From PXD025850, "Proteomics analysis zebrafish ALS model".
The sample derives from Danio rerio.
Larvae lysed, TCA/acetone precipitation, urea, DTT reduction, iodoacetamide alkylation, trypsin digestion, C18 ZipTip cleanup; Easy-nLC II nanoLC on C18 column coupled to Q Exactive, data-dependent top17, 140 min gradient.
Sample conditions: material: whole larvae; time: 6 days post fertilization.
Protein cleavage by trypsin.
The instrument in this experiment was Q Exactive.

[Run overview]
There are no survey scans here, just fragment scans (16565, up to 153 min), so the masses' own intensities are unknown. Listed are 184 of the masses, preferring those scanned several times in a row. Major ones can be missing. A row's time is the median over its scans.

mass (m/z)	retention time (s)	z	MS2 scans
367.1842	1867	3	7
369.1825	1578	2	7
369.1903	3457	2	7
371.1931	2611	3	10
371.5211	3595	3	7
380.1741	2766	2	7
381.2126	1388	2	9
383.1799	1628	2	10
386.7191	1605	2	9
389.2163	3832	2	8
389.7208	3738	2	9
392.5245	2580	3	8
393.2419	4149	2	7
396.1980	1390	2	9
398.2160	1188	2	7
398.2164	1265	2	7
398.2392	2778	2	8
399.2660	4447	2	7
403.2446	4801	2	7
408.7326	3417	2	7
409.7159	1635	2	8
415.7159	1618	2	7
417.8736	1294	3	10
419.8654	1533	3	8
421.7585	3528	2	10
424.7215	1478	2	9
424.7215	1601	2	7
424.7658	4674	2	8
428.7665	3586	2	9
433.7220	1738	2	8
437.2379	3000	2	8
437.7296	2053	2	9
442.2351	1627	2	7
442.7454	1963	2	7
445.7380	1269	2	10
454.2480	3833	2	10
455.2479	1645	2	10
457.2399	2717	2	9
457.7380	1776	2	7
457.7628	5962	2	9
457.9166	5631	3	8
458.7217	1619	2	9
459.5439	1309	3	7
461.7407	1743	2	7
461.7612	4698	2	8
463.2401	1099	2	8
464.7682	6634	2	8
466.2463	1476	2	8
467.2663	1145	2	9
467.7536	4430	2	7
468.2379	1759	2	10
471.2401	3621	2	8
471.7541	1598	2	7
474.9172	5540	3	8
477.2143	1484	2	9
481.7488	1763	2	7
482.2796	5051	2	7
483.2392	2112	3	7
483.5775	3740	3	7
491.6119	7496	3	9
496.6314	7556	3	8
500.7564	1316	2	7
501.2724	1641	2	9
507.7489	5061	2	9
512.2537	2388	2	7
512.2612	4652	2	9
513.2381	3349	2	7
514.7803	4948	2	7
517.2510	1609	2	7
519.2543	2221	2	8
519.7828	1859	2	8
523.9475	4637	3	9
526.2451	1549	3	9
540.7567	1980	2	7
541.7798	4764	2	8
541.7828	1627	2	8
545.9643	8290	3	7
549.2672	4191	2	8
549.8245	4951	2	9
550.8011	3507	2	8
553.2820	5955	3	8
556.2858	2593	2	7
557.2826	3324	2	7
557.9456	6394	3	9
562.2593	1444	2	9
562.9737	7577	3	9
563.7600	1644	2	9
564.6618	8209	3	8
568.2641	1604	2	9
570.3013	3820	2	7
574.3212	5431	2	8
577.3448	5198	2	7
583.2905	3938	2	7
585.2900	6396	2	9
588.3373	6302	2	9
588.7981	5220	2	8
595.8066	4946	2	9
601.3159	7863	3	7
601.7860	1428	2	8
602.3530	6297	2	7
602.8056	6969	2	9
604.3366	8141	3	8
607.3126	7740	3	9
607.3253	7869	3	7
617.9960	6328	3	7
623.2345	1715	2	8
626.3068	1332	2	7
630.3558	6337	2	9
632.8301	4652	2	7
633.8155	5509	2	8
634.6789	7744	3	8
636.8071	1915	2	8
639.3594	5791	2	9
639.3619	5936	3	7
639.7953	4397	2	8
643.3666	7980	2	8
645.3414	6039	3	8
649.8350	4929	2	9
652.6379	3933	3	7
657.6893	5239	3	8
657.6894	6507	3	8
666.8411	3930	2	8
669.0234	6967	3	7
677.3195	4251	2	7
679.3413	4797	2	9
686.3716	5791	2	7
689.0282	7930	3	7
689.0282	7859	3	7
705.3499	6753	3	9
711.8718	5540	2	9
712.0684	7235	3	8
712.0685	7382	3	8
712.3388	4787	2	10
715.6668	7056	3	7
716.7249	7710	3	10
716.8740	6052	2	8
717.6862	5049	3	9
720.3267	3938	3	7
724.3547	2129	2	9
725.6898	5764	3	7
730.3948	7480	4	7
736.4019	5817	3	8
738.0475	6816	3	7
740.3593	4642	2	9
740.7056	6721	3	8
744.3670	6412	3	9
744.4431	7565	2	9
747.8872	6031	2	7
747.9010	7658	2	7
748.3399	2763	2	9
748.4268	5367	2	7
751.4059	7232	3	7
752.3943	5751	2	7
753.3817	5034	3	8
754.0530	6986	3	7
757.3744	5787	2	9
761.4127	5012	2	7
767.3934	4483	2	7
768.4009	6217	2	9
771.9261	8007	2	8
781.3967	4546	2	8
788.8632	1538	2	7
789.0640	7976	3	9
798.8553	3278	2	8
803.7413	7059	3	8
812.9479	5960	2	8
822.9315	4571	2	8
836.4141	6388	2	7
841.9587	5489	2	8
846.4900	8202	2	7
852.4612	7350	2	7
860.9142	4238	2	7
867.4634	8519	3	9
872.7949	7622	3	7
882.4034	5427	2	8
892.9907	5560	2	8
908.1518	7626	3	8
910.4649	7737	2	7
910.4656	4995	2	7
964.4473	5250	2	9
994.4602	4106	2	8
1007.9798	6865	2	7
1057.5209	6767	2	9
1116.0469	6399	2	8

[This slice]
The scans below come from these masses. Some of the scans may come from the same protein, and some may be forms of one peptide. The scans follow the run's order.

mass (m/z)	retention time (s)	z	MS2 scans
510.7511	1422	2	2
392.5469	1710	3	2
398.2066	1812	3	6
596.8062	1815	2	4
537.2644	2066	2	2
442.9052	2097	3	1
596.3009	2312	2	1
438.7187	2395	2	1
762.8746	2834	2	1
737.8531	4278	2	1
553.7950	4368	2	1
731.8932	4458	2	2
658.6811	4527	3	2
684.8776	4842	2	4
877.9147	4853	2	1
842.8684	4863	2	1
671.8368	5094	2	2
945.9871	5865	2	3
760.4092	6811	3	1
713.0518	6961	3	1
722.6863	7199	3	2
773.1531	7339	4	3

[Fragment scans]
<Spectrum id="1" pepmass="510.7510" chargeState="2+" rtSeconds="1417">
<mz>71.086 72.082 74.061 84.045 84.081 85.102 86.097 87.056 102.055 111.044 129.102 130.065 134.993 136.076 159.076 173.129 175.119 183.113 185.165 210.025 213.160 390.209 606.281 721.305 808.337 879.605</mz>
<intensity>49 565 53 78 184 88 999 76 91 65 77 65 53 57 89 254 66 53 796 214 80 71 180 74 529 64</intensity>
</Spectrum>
ID: LVSDSESQR 99%
Peak annotations:
| m/z | ion |
|---|---|
| 86.097 | immonium L/I |
| 185.165 | a2 |
| 72.082 | immonium V |
| 808.337 | y7 |
| 606.281 | y5 |
| 102.055 | immonium E |
| 213.160 | b2 |
| 84.045 | immonium E-18 |
| 721.305 | y6 |
| 390.209 | y3 |
| 175.119 | y1 |

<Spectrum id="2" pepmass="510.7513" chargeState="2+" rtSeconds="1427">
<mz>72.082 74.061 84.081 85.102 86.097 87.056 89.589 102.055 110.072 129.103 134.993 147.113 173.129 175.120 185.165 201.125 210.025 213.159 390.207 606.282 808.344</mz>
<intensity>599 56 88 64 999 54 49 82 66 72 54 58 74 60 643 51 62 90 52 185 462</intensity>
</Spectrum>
Same precursor as scan 1 and at about the same time. Recurring here: scan 1's b2, y1, y3, y5 and y7.
ID: LVSDSESQR 95%
Peak annotations:
| m/z | ion |
|---|---|
| 86.097 | immonium L/I |
| 185.165 | a2 |
| 72.082 | immonium V |
| 808.344 | y7 |
| 606.282 | y5 |
| 213.159 | b2 |
| 102.055 | immonium E |
| 175.120 | y1 |
| 390.207 | y3 |

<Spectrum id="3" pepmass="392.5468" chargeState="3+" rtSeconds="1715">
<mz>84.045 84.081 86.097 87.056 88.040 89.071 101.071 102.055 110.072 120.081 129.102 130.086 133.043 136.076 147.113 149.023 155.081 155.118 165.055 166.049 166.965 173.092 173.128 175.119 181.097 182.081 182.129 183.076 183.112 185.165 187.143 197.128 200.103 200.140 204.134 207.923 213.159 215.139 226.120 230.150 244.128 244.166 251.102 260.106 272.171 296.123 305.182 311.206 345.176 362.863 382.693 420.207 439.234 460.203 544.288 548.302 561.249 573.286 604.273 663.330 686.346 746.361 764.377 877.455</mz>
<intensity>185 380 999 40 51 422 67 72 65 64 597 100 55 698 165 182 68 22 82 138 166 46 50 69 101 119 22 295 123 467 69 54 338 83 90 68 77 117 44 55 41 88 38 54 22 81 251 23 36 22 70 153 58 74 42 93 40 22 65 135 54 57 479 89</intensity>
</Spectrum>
ID: AQVITDKDTGK 99%
Peak annotations:
| m/z | ion |
|---|---|
| 86.097 | immonium L/I |
| 129.102 | y1-18 |
| 764.377 | y7 |
| 84.081 | immonium K-17 |
| 200.103 | b2 |
| 183.076 | b2-17 |
| 305.182 | y3 |
| 84.045 | immonium Q-17 |
| 147.113 | y1 |
| 420.207 | y4 |
| 663.330 | y6 |
| 130.086 | y1-17 |
| 548.302 | y5 |
| 204.134 | y2 |
| 877.455 | y8 |
| 460.203 | int. TDKD |
| 382.693 | y7^2 |
| 101.071 | immonium Q |
| 439.234 | y8^2 |
| 746.361 | y7-18 |
| 88.040 | immonium D |
| 544.288 | y10-17^2 |
| 345.176 | int. TDK |

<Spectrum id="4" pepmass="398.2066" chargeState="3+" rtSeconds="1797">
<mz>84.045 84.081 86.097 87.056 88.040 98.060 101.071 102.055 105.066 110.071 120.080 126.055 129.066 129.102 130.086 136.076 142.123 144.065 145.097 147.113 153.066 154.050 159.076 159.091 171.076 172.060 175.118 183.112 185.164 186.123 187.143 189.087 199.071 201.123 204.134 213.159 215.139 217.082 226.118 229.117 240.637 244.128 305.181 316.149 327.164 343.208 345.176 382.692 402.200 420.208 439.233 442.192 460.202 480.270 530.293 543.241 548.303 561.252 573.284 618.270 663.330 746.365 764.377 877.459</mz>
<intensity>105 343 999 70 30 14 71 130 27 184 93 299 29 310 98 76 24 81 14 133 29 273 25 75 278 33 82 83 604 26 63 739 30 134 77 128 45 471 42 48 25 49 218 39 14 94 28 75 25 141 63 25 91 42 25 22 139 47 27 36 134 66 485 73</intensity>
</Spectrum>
ID: SEVITDKDTGK 99%
Peak annotations:
| m/z | ion |
|---|---|
| 86.097 | immonium L/I |
| 189.087 | a2 |
| 185.164 | int. VI-28 |
| 764.377 | y7 |
| 217.082 | b2 |
| 84.081 | immonium K-17 |
| 129.102 | y1-18 |
| 305.181 | y3 |
| 420.208 | y4 |
| 548.303 | y5 |
| 663.330 | y6 |
| 201.123 | int. EV-28 |
| 147.113 | y1 |
| 102.055 | immonium E |
| 213.159 | int. VI |
| 84.045 | immonium E-18 |
| 130.086 | y1-17 |
| 460.202 | int. TDKD |
| 204.134 | y2 |
| 382.692 | y7^2 |
| 877.459 | y8 |
| 746.365 | y7-18 |
| 187.143 | int. IT-28 |
| 439.233 | y8^2 |
| 244.128 | int. DK |
| 229.117 | int. EV |
| 215.139 | int. IT |
| 316.149 | b3 |
| 88.040 | immonium D |
| 199.071 | b2-18 |
| 345.176 | int. TDK |
| 186.123 | y2-18 |
| 159.076 | int. TG |
| 402.200 | y4-18 |
| 327.164 | int. TDK-18 |

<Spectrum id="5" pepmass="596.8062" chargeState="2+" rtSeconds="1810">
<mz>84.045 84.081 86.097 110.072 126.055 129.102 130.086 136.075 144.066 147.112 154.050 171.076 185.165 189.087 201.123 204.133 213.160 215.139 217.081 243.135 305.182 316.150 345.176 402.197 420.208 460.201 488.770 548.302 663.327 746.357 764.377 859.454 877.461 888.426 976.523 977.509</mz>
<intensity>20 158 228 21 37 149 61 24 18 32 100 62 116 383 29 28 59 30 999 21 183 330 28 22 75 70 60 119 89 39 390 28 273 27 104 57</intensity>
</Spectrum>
Same neutral mass as scan 4, at another charge and at about the same time. Recurring here: that scan's y1, y2, y3, y4, y5, y6, y7 and y8.
ID: SEVITDKDTGK 99%
Peak annotations:
| m/z | ion |
|---|---|
| 217.081 | b2 |
| 764.377 | y7 |
| 189.087 | a2 |
| 316.150 | b3 |
| 877.461 | y8 |
| 86.097 | immonium L/I |
| 305.182 | y3 |
| 84.081 | immonium K-17 |
| 129.102 | y1-18 |
| 548.302 | y5 |
| 185.165 | int. VI-28 |
| 976.523 | y9 |
| 663.327 | y6 |
| 420.208 | y4 |
| 460.201 | int. TDKD |
| 130.086 | y1-17 |
| 488.770 | y9^2 |
| 213.160 | int. VI |
| 147.112 | y1 |
| 215.139 | int. IT |
| 345.176 | int. TDK |
| 204.133 | y2 |
| 859.454 | y8-18 |
| 888.426 | b8 |
| 402.197 | y4-18 |
| 84.045 | immonium E-18 |

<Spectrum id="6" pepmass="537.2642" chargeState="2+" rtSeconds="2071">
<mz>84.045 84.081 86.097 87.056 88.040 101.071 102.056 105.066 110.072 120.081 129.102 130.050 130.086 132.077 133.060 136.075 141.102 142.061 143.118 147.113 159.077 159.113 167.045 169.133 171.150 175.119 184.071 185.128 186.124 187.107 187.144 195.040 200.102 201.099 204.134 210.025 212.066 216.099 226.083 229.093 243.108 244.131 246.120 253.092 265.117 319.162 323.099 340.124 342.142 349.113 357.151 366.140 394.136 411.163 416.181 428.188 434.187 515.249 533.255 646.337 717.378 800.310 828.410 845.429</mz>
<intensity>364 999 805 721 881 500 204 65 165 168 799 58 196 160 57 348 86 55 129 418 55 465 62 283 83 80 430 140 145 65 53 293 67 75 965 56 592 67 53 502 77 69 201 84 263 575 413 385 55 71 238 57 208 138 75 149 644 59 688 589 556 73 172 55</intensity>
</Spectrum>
ID: NNQALVDDGK 99%
Peak annotations:
| m/z | ion |
|---|---|
| 84.081 | immonium K-17 |
| 204.134 | y2 |
| 88.040 | immonium D |
| 86.097 | immonium L/I |
| 129.102 | y1-18 |
| 87.056 | a1 |
| 533.255 | y5 |
| 434.187 | y4 |
| 212.066 | b2-17 |
| 646.337 | y6 |
| 319.162 | y3 |
| 717.378 | y7 |
| 229.093 | b2 |
| 101.071 | immonium Q |
| 147.113 | y1 |
| 340.124 | b3-17 |
| 84.045 | immonium Q-17 |
| 357.151 | b3 |
| 130.086 | y1-17 |
| 828.410 | y8-17 |
| 428.188 | b4 |
| 186.124 | y2-18 |
| 185.128 | int. AL |
| 411.163 | b4-17 |
| 243.108 | int. NQ |
| 416.181 | y4-18 |
| 201.099 | a2 |
| 200.102 | int. QA |
| 187.107 | y2-17 |
| 515.249 | y5-18 |
| 845.429 | y8 |

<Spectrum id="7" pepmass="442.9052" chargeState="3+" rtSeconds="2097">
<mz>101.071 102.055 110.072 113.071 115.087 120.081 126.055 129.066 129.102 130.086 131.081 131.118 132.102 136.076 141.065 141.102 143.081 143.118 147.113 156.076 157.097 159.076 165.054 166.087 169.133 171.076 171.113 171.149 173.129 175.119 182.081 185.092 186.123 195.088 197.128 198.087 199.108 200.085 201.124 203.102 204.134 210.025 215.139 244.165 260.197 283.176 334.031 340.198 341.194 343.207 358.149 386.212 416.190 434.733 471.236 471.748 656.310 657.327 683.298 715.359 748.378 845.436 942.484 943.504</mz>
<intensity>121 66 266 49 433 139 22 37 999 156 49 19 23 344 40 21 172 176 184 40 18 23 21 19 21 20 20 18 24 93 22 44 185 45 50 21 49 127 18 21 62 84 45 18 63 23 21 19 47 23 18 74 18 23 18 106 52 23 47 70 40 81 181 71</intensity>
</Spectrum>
ID: AAGGKPPSTGNEIK 90%
Peak annotations:
| m/z | ion |
|---|---|
| 129.102 | y1-18 |
| 115.087 | a2 |
| 147.113 | y1 |
| 942.484 | y9 |
| 143.081 | b2 |
| 130.086 | y1-17 |
| 471.748 | y9^2 |
| 845.436 | y8 |
| 102.055 | immonium E |
| 260.197 | y2 |
| 748.378 | y7 |
| 283.176 | int. GKP |
| 340.198 | int. GGKP |

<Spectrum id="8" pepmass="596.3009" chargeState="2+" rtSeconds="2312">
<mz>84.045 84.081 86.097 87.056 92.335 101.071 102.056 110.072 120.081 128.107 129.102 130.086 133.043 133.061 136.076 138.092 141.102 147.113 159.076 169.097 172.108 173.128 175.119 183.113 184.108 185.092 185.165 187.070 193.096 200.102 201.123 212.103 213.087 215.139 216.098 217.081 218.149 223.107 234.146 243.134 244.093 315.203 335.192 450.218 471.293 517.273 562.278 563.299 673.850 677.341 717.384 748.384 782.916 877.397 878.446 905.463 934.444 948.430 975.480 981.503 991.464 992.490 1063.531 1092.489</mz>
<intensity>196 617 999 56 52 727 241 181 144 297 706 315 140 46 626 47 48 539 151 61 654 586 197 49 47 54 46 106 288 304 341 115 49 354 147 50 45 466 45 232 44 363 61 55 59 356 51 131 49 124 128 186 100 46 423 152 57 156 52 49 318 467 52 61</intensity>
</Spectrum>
ID: VTGGEANLDTSK 90%
Peak annotations:
| m/z | ion |
|---|---|
| 86.097 | immonium L/I |
| 129.102 | y1-18 |
| 84.081 | immonium K-17 |
| 173.128 | a2 |
| 147.113 | y1 |
| 201.123 | b2 |
| 991.464 | y10 |
| 130.086 | y1-17 |
| 102.056 | immonium E |
| 84.045 | immonium E-18 |
| 748.384 | y7 |
| 216.098 | int. TGG |
| 563.299 | y5 |
| 677.341 | y6 |
| 335.192 | y3 |
| 934.444 | y9 |
| 87.056 | immonium N |
| 450.218 | y4 |
| 183.113 | b2-18 |
| 234.146 | y2 |
| 244.093 | int. GGE |

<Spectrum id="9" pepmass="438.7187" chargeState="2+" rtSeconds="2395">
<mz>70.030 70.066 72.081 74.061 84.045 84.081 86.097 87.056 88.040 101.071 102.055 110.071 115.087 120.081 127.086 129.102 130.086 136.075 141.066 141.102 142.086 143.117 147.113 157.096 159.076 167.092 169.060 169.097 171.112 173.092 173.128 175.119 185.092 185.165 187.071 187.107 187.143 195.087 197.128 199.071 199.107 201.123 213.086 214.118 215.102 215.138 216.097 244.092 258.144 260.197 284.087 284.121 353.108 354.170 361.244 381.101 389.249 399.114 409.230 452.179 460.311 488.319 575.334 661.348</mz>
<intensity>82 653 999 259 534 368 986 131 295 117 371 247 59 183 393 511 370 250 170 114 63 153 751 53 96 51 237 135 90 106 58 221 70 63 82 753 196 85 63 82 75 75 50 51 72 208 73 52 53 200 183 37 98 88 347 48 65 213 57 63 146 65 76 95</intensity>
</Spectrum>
ID: EGDDVTLK 99%
Peak annotations:
| m/z | ion |
|---|---|
| 72.081 | immonium V |
| 86.097 | immonium L/I |
| 147.113 | y1 |
| 84.045 | immonium E-18 |
| 129.102 | y1-18 |
| 102.055 | a1 |
| 130.086 | y1-17 |
| 84.081 | immonium K-17 |
| 361.244 | y3 |
| 88.040 | immonium D |
| 74.061 | immonium T |
| 169.060 | b2-18 |
| 399.114 | b4-18 |
| 260.197 | y2 |
| 284.087 | b3-18 |
| 460.311 | y4 |
| 159.076 | a2 |
| 187.071 | b2 |
| 575.334 | y5 |

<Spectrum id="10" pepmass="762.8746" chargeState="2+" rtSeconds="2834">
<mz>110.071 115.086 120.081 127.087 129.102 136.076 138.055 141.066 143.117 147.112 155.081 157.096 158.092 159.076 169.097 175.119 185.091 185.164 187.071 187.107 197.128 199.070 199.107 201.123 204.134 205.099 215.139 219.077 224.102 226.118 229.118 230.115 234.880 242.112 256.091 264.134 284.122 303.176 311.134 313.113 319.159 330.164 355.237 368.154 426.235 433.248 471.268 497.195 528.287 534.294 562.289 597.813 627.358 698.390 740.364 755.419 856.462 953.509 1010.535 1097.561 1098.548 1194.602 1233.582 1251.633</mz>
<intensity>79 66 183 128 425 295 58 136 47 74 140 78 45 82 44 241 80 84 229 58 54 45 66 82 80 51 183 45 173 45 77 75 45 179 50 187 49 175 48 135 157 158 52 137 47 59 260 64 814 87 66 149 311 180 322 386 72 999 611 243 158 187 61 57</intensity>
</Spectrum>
ID: GESGPSGPTGAVGPAGAR 99%
Peak annotations:
| m/z | ion |
|---|---|
| 953.509 | y11 |
| 528.287 | y6 |
| 1010.535 | y12 |
| 129.102 | int. VG-28 |
| 755.419 | y9 |
| 627.358 | y7 |
| 471.268 | y5 |
| 1097.561 | y13 |
| 175.119 | y1 |
| 187.071 | b2 |
| 1194.602 | y14 |
| 698.390 | y8 |
| 242.112 | int. SGP |
| 303.176 | y3 |
| 224.102 | int. SGP-18 |
| 597.813 | y14^2 |
| 155.081 | int. GP |
| 313.113 | b4-18 |
| 127.087 | int. GP-28 |
| 159.076 | a2 |
| 185.091 | int. PS |
| 157.096 | int. VG |
| 230.115 | int. TGA |
| 856.462 | y10 |
| 199.107 | int. PT |
| 497.195 | b6-18 |
| 1251.633 | y15 |
| 256.091 | b3-18 |
| 426.235 | int. PTGAV |
| 158.092 | y1-17 |
| 226.118 | int. GPA |
| 169.097 | int. PA |

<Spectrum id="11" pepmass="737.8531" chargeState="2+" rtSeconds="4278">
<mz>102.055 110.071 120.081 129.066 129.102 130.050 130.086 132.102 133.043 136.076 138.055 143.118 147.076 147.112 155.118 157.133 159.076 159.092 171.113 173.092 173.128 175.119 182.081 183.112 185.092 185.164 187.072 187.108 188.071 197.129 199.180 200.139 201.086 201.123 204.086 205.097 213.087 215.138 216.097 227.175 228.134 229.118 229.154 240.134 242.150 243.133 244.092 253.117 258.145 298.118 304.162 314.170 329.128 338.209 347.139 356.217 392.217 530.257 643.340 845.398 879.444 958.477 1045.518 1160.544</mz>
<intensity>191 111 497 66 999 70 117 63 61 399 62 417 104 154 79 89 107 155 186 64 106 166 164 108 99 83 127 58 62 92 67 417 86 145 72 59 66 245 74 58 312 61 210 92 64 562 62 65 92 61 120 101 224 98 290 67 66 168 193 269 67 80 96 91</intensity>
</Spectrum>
ID: GLGSDSISDLPEER 99%
Peak annotations:
| m/z | ion |
|---|---|
| 143.118 | a2 |
| 200.139 | a3 |
| 228.134 | b3 |
| 845.398 | y7 |
| 643.340 | y5 |
| 102.055 | immonium E |
| 171.113 | b2 |
| 530.257 | y4 |
| 175.119 | y1 |
| 304.162 | y2 |
| 1045.518 | y9 |
| 240.134 | int. LGS-18 |
| 258.145 | int. LGS |
| 1160.544 | y10 |
| 958.477 | y8 |

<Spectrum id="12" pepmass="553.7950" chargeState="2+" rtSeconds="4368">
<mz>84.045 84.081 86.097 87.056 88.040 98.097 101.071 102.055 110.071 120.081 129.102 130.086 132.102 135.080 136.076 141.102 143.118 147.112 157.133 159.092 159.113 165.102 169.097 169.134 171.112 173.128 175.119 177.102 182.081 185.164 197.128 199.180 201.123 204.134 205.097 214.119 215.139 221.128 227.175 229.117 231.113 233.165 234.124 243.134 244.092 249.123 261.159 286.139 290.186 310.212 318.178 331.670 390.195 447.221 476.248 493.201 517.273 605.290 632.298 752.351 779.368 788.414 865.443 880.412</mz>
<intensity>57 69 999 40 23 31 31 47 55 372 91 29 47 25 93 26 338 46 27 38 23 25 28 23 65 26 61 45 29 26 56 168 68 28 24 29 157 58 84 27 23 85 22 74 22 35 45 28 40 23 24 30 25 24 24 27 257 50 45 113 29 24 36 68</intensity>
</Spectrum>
ID: LLTFDPTSGR 99%
Peak annotations:
| m/z | ion |
|---|---|
| 86.097 | immonium L/I |
| 120.081 | immonium F |
| 517.273 | y5 |
| 199.180 | a2 |
| 215.139 | int. LT |
| 227.175 | b2 |
| 880.412 | y8 |
| 175.119 | y1 |
| 221.128 | int. TF-28 |
| 197.128 | int. LT-18 |
| 632.298 | y6 |
| 249.123 | int. TF |
| 779.368 | y7 |
| 286.139 | int. PTS |
| 788.414 | b7 |
| 310.212 | b3-18 |
| 88.040 | immonium D |
| 231.113 | int. TF-18 |

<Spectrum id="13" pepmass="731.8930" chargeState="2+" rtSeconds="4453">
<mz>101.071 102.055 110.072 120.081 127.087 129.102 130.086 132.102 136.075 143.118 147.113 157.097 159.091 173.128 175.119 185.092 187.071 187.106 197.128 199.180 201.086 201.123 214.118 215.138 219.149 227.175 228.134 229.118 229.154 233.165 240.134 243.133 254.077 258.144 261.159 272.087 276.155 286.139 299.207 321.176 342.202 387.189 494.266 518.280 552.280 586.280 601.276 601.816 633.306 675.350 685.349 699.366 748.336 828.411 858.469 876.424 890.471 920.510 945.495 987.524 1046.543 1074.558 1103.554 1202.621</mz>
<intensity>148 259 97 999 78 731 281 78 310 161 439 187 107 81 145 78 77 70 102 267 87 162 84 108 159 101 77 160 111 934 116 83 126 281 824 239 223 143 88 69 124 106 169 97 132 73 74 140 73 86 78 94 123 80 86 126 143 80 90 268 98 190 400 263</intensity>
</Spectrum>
ID: IFVGGLKDDIEEK 99%
Peak annotations:
| m/z | ion |
|---|---|
| 120.081 | immonium F |
| 233.165 | a2 |
| 261.159 | b2 |
| 129.102 | y1-18 |
| 147.113 | y1 |
| 1103.554 | y10 |
| 258.144 | y2-18 |
| 130.086 | y1-17 |
| 1202.621 | y11 |
| 102.055 | immonium E |
| 276.155 | y2 |
| 157.097 | int. VG |
| 201.123 | int. DI-28 |
| 229.118 | int. DI |
| 601.816 | y11^2 |
| 552.280 | y10^2 |
| 876.424 | y7 |
| 748.336 | y6 |
| 215.138 | int. IE-28 |
| 387.189 | y3-18 |
| 1046.543 | y9 |
| 518.280 | y4 |
| 945.495 | b9 |
| 299.207 | int. GLK |
| 675.350 | y12^2 |
| 214.118 | int. VGG |
| 243.133 | int. IE |
| 228.134 | int. GGL |
| 633.306 | y5 |

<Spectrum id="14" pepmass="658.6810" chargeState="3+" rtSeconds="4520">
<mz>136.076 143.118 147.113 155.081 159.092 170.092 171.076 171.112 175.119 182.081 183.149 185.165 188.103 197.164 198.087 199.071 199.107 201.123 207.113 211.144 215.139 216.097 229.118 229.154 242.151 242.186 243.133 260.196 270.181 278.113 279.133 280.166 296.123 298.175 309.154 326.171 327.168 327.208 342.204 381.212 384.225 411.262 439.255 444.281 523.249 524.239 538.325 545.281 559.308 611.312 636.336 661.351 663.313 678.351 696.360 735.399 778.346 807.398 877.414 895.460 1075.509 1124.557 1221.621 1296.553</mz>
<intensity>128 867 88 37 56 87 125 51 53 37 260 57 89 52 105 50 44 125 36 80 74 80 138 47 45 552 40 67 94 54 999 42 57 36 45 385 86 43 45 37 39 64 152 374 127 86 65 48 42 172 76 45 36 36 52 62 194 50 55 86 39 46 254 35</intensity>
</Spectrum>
ID: QSPIDIVPTQAQHDPSLK 99%
Peak annotations:
| m/z | ion |
|---|---|
| 242.186 | y2-18 |
| 326.171 | int. PID |
| 444.281 | y4 |
| 1221.621 | y11 |
| 611.312 | y11^2 |
| 439.255 | int. PIDI |
| 523.249 | b5-18 |
| 198.087 | b2-18 |
| 188.103 | a2 |
| 147.113 | y1 |
| 327.168 | int. PTQ |
| 524.239 | b5-17 |
| 895.460 | y8 |
| 216.097 | b2 |
| 636.336 | b6-18 |
| 260.196 | y2 |
| 538.325 | int. PIDIV |
| 411.262 | int. IVPT |
| 735.399 | b7-18 |
| 296.123 | b3-17 |
| 696.360 | y6 |
| 199.071 | b2-17 |
| 807.398 | y7-17 |
| 1124.557 | y10 |
| 309.154 | int. PTQ-18 |
| 342.204 | int. IDI |
| 280.166 | int. SPI-18 |
| 559.308 | y5 |
| 298.175 | int. SPI |
| 678.351 | y6-18 |

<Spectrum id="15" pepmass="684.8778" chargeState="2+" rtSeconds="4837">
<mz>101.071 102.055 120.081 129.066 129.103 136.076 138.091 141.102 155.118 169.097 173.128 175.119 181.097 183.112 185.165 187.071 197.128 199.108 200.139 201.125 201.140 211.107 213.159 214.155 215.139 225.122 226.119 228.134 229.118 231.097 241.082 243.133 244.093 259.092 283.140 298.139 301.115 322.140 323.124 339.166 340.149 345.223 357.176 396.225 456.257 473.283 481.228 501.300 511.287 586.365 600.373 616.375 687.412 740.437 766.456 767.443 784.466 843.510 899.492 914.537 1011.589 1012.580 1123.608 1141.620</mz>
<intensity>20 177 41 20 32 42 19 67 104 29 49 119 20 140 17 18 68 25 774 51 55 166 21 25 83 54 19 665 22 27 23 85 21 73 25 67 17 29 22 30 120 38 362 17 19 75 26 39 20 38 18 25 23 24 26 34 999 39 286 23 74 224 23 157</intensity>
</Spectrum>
ID: EEVPAGGIITGIGR 90%
Peak annotations:
| m/z | ion |
|---|---|
| 102.055 | a1 |
| 340.149 | b3-18 |
| 175.119 | y1 |
| 1011.589 | y11 |
| 259.092 | b2 |
| 843.510 | y9 |
| 345.223 | y3 |
| 231.097 | a2 |
| 616.375 | y6 |
| 241.082 | b2-18 |
| 914.537 | y10 |

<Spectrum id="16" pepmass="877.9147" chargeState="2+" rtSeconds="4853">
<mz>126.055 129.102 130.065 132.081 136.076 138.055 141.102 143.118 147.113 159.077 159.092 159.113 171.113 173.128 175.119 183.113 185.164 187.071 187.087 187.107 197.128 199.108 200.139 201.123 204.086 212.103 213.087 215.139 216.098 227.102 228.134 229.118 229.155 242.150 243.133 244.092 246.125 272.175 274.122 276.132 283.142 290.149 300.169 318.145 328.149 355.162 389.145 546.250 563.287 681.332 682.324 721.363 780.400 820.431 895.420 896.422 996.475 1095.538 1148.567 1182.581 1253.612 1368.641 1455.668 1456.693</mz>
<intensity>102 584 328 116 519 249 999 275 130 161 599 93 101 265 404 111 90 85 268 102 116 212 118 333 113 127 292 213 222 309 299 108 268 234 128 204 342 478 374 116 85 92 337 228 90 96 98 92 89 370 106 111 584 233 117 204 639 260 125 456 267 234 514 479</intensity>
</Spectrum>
ID: LWSDASVTDVGNAYTR 90%
Peak annotations:
| m/z | ion |
|---|---|
| 996.475 | y9 |
| 159.092 | immonium W |
| 780.400 | y7 |
| 136.076 | immonium Y |
| 1455.668 | y14 |
| 272.175 | a2 |
| 1182.581 | y11 |
| 175.119 | y1 |
| 681.332 | y6 |
| 300.169 | b2 |
| 1253.612 | y12 |
| 1095.538 | y10 |
| 1368.641 | y13 |
| 895.420 | y8 |
| 389.145 | int. WSD |

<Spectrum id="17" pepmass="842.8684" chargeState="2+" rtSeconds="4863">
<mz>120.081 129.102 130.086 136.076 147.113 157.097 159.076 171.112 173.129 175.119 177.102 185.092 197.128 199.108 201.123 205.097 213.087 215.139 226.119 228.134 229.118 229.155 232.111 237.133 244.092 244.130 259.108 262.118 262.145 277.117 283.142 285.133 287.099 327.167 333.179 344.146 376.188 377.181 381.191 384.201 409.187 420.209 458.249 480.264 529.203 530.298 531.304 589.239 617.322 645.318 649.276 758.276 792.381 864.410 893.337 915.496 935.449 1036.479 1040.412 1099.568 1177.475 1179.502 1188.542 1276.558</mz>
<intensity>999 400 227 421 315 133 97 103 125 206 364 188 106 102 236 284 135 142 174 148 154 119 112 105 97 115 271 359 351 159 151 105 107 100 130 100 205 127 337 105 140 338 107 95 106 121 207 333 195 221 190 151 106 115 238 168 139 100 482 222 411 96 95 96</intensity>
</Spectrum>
ID: GFGFVHFEDNDSADK 99%
Peak annotations:
| m/z | ion |
|---|---|
| 120.081 | immonium F |
| 1040.412 | y9 |
| 1177.475 | y10 |
| 129.102 | y1-18 |
| 177.102 | a2 |
| 262.118 | b3 |
| 262.145 | y2 |
| 420.209 | y4 |
| 381.191 | a4 |
| 589.239 | y10^2 |
| 147.113 | y1 |
| 205.097 | b2 |
| 259.108 | int. FE-18 |
| 893.337 | y8 |
| 130.086 | y1-17 |
| 645.318 | b6 |
| 617.322 | a6 |
| 649.276 | y6 |
| 277.117 | int. FE |
| 409.187 | b4 |
| 333.179 | y3 |
| 244.130 | y2-18 |
| 529.203 | int. HFED |
| 792.381 | b7 |
| 384.201 | int. FVH |
| 237.133 | int. VH |
| 285.133 | int. HF |
| 159.076 | int. SA |
| 1276.558 | y11 |

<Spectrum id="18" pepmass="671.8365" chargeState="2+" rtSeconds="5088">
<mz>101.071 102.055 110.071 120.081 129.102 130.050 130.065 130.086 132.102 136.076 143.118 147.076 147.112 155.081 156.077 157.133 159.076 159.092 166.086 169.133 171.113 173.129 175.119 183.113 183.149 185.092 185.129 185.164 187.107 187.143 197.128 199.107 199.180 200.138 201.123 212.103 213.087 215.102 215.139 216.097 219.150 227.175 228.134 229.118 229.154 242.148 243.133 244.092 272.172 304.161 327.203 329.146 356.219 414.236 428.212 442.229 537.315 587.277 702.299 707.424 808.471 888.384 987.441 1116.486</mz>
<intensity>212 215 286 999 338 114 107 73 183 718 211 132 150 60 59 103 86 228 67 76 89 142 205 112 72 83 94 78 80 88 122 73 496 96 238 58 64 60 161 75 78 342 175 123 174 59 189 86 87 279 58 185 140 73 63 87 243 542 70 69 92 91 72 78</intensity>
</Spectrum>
ID: ILEVWDPADER 99%
Peak annotations:
| m/z | ion |
|---|---|
| 587.277 | y5 |
| 199.180 | a2 |
| 227.175 | b2 |
| 304.161 | y2 |
| 159.092 | immonium W |
| 102.055 | immonium E |
| 175.119 | y1 |
| 356.219 | b3 |
| 888.384 | y7 |
| 1116.486 | y9 |
| 702.299 | y6 |

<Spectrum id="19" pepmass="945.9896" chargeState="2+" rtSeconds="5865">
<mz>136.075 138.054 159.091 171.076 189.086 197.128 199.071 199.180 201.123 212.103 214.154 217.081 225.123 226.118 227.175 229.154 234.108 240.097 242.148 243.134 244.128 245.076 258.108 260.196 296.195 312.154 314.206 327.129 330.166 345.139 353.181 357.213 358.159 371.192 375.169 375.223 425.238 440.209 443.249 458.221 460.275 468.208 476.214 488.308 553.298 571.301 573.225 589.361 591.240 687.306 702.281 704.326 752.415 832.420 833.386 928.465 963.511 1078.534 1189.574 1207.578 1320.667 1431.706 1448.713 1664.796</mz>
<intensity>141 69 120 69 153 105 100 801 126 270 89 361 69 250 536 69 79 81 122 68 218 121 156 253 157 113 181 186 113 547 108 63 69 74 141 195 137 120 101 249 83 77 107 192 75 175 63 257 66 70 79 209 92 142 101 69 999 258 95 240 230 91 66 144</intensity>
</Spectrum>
ID: unidentified

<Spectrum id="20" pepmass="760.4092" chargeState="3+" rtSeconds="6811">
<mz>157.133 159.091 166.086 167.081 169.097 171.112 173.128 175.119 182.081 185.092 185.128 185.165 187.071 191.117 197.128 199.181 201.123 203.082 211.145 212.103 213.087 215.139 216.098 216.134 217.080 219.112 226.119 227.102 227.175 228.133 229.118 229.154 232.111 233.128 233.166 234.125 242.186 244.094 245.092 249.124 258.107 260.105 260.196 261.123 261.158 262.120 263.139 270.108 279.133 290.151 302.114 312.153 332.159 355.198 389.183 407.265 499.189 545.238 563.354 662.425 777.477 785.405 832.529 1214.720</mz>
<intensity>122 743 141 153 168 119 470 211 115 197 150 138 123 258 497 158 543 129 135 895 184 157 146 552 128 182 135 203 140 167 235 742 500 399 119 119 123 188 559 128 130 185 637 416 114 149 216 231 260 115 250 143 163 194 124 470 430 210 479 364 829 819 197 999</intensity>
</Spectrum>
ID: YPNFGEAASKPDGLAVVGVFLK 90%
Peak annotations:
| m/z | ion |
|---|---|
| 1214.720 | y12 |
| 260.196 | y2 |
| 563.354 | y5 |
| 407.265 | y3 |
| 261.123 | b2 |
| 233.128 | a2 |
| 662.425 | y6 |
| 270.108 | int. PDG |
| 545.238 | int. PNFGE |
| 832.529 | y8 |
| 258.107 | int. GEA |
| 242.186 | y2-18 |

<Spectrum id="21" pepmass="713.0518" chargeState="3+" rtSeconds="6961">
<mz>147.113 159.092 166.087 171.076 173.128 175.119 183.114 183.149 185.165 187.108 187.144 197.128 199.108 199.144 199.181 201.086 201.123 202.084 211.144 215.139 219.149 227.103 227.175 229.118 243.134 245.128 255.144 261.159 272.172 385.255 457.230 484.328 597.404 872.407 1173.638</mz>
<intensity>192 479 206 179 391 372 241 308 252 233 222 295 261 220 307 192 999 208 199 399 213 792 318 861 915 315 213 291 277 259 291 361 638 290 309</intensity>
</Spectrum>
ID: LDIEVPEINTSDVDIVLPR 90%
Peak annotations:
| m/z | ion |
|---|---|
| 201.123 | a2 |
| 229.118 | b2 |
| 597.404 | y5 |
| 175.119 | y1 |
| 484.328 | y4 |
| 457.230 | int. DIEV |
| 272.172 | y2 |
| 385.255 | y3 |
| 255.144 | y2-17 |

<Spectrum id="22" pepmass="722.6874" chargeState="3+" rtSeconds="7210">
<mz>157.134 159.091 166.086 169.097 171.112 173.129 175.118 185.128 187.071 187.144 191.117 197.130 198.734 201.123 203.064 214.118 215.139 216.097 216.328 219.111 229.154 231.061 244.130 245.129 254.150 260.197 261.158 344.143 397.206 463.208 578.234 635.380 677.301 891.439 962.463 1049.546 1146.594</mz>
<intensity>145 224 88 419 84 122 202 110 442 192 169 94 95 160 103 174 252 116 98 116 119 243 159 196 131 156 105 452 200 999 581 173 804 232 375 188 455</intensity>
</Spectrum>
ID: DDLFNTNATIVATLVDGC(+57.02)AR 90%
Peak annotations:
| m/z | ion |
|---|---|
| 463.208 | y4 |
| 677.301 | y6 |
| 578.234 | y5 |
| 344.143 | b3 |
| 962.463 | y9 |
| 215.139 | int. TI |
| 231.061 | b2 |
| 891.439 | y8 |
| 175.118 | y1 |
| 187.144 | int. TI-28 |
| 216.097 | int. NT |
| 261.158 | int. LF |
| 203.064 | a2 |
| 197.130 | int. TI-18 |
| 171.112 | int. VA |

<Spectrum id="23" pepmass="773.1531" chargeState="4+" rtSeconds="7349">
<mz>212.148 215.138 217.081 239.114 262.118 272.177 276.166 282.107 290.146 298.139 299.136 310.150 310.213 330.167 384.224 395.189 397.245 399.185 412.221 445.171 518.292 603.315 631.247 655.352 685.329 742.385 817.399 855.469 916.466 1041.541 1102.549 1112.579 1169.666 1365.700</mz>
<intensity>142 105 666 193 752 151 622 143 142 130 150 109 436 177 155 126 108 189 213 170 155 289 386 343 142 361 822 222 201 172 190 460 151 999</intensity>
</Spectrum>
ID: NSPLVSELSLFDIAHTPGVAADLSHIETR 90%
Peak annotations:
| m/z | ion |
|---|---|
| 1365.700 | y13 |
| 217.081 | int. SE |
| 276.166 | y2 |
| 1112.579 | y10 |
| 310.213 | int. PLV |
| 742.385 | y6 |
| 655.352 | y5 |
| 855.469 | y7 |
| 412.221 | b4 |
| 239.114 | int. HT |
| 330.167 | int. SEL |
| 1041.541 | y9 |
| 518.292 | y4 |
| 384.224 | a4 |
| 299.136 | b3 |
| 282.107 | b3-17 |
| 395.189 | b4-17 |
| 310.150 | int. AHT |
| 397.245 | int. SPLV |

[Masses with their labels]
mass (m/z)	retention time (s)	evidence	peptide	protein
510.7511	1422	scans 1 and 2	LVSDSESQR	m6pr
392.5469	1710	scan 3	AQVITDKDTGK	a variant or close relative of hnrnpa0b
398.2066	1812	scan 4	SEVITDKDTGK	hnrnpa0b
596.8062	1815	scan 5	SEVITDKDTGK	hnrnpa0b
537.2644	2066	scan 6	NNQALVDDGK	alcama
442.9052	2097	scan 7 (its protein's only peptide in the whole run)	AAGGKPPSTGNEIK	mapta (rests on one peptide)
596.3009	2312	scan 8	VTGGEANLDTSK	snap23.1
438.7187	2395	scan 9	EGDDVTLK	alcama
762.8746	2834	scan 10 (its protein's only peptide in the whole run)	GESGPSGPTGAVGPAGAR	col1a2 (rests on one peptide)
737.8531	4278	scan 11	GLGSDSISDLPEER	tpd52l2b
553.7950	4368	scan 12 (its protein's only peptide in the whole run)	LLTFDPTSGR	Uncharacterized protein LOC570908 (B3DIS2) (rests on one peptide)
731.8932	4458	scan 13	IFVGGLKDDIEEK	hnrnpa0b
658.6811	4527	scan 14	QSPIDIVPTQAQHDPSLK	cahz
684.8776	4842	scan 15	EEVPAGGIITGIGR	mccc2
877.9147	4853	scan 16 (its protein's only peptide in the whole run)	LWSDASVTDVGNAYTR	hexb (rests on one peptide)
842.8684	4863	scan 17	GFGFVHFEDNDSADK	hnrnpa0b
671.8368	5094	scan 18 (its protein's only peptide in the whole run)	ILEVWDPADER	aadat (rests on one peptide)
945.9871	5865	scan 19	unassigned	-
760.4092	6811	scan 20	YPNFGEAASKPDGLAVVGVFLK	cahz
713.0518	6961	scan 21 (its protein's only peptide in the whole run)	LDIEVPEINTSDVDIVLPR	prx (rests on one peptide)
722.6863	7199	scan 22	DDLFNTNATIVATLVDGC(+57.02)AR	mdh2
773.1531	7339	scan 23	NSPLVSELSLFDIAHTPGVAADLSHIETR	mdh2

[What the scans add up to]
- Scans 3, 4, 5, 13 and 17: 4 peptides of Heterogeneous nuclear ribonucleoprotein A0b isoform X1 (hnrnpa0b, A0AC58H5Q9) or of its close relatives.
- Scans 6 and 9: 2 peptides of CD166 antigen homolog A (alcama, Q90460). These scans cover residues 170-179 and 255-262 of its 564 residues.
- Scans 14 and 20: 2 peptides of Carbonic anhydrase (cahz, Q92051). These scans cover residues 28-45 and 127-148 of its 260 residues.
- Scans 22 and 23: 2 peptides of Malate dehydrogenase (mdh2, Q7T334). These scans cover residues 45-73 and 110-129 of its 337 residues.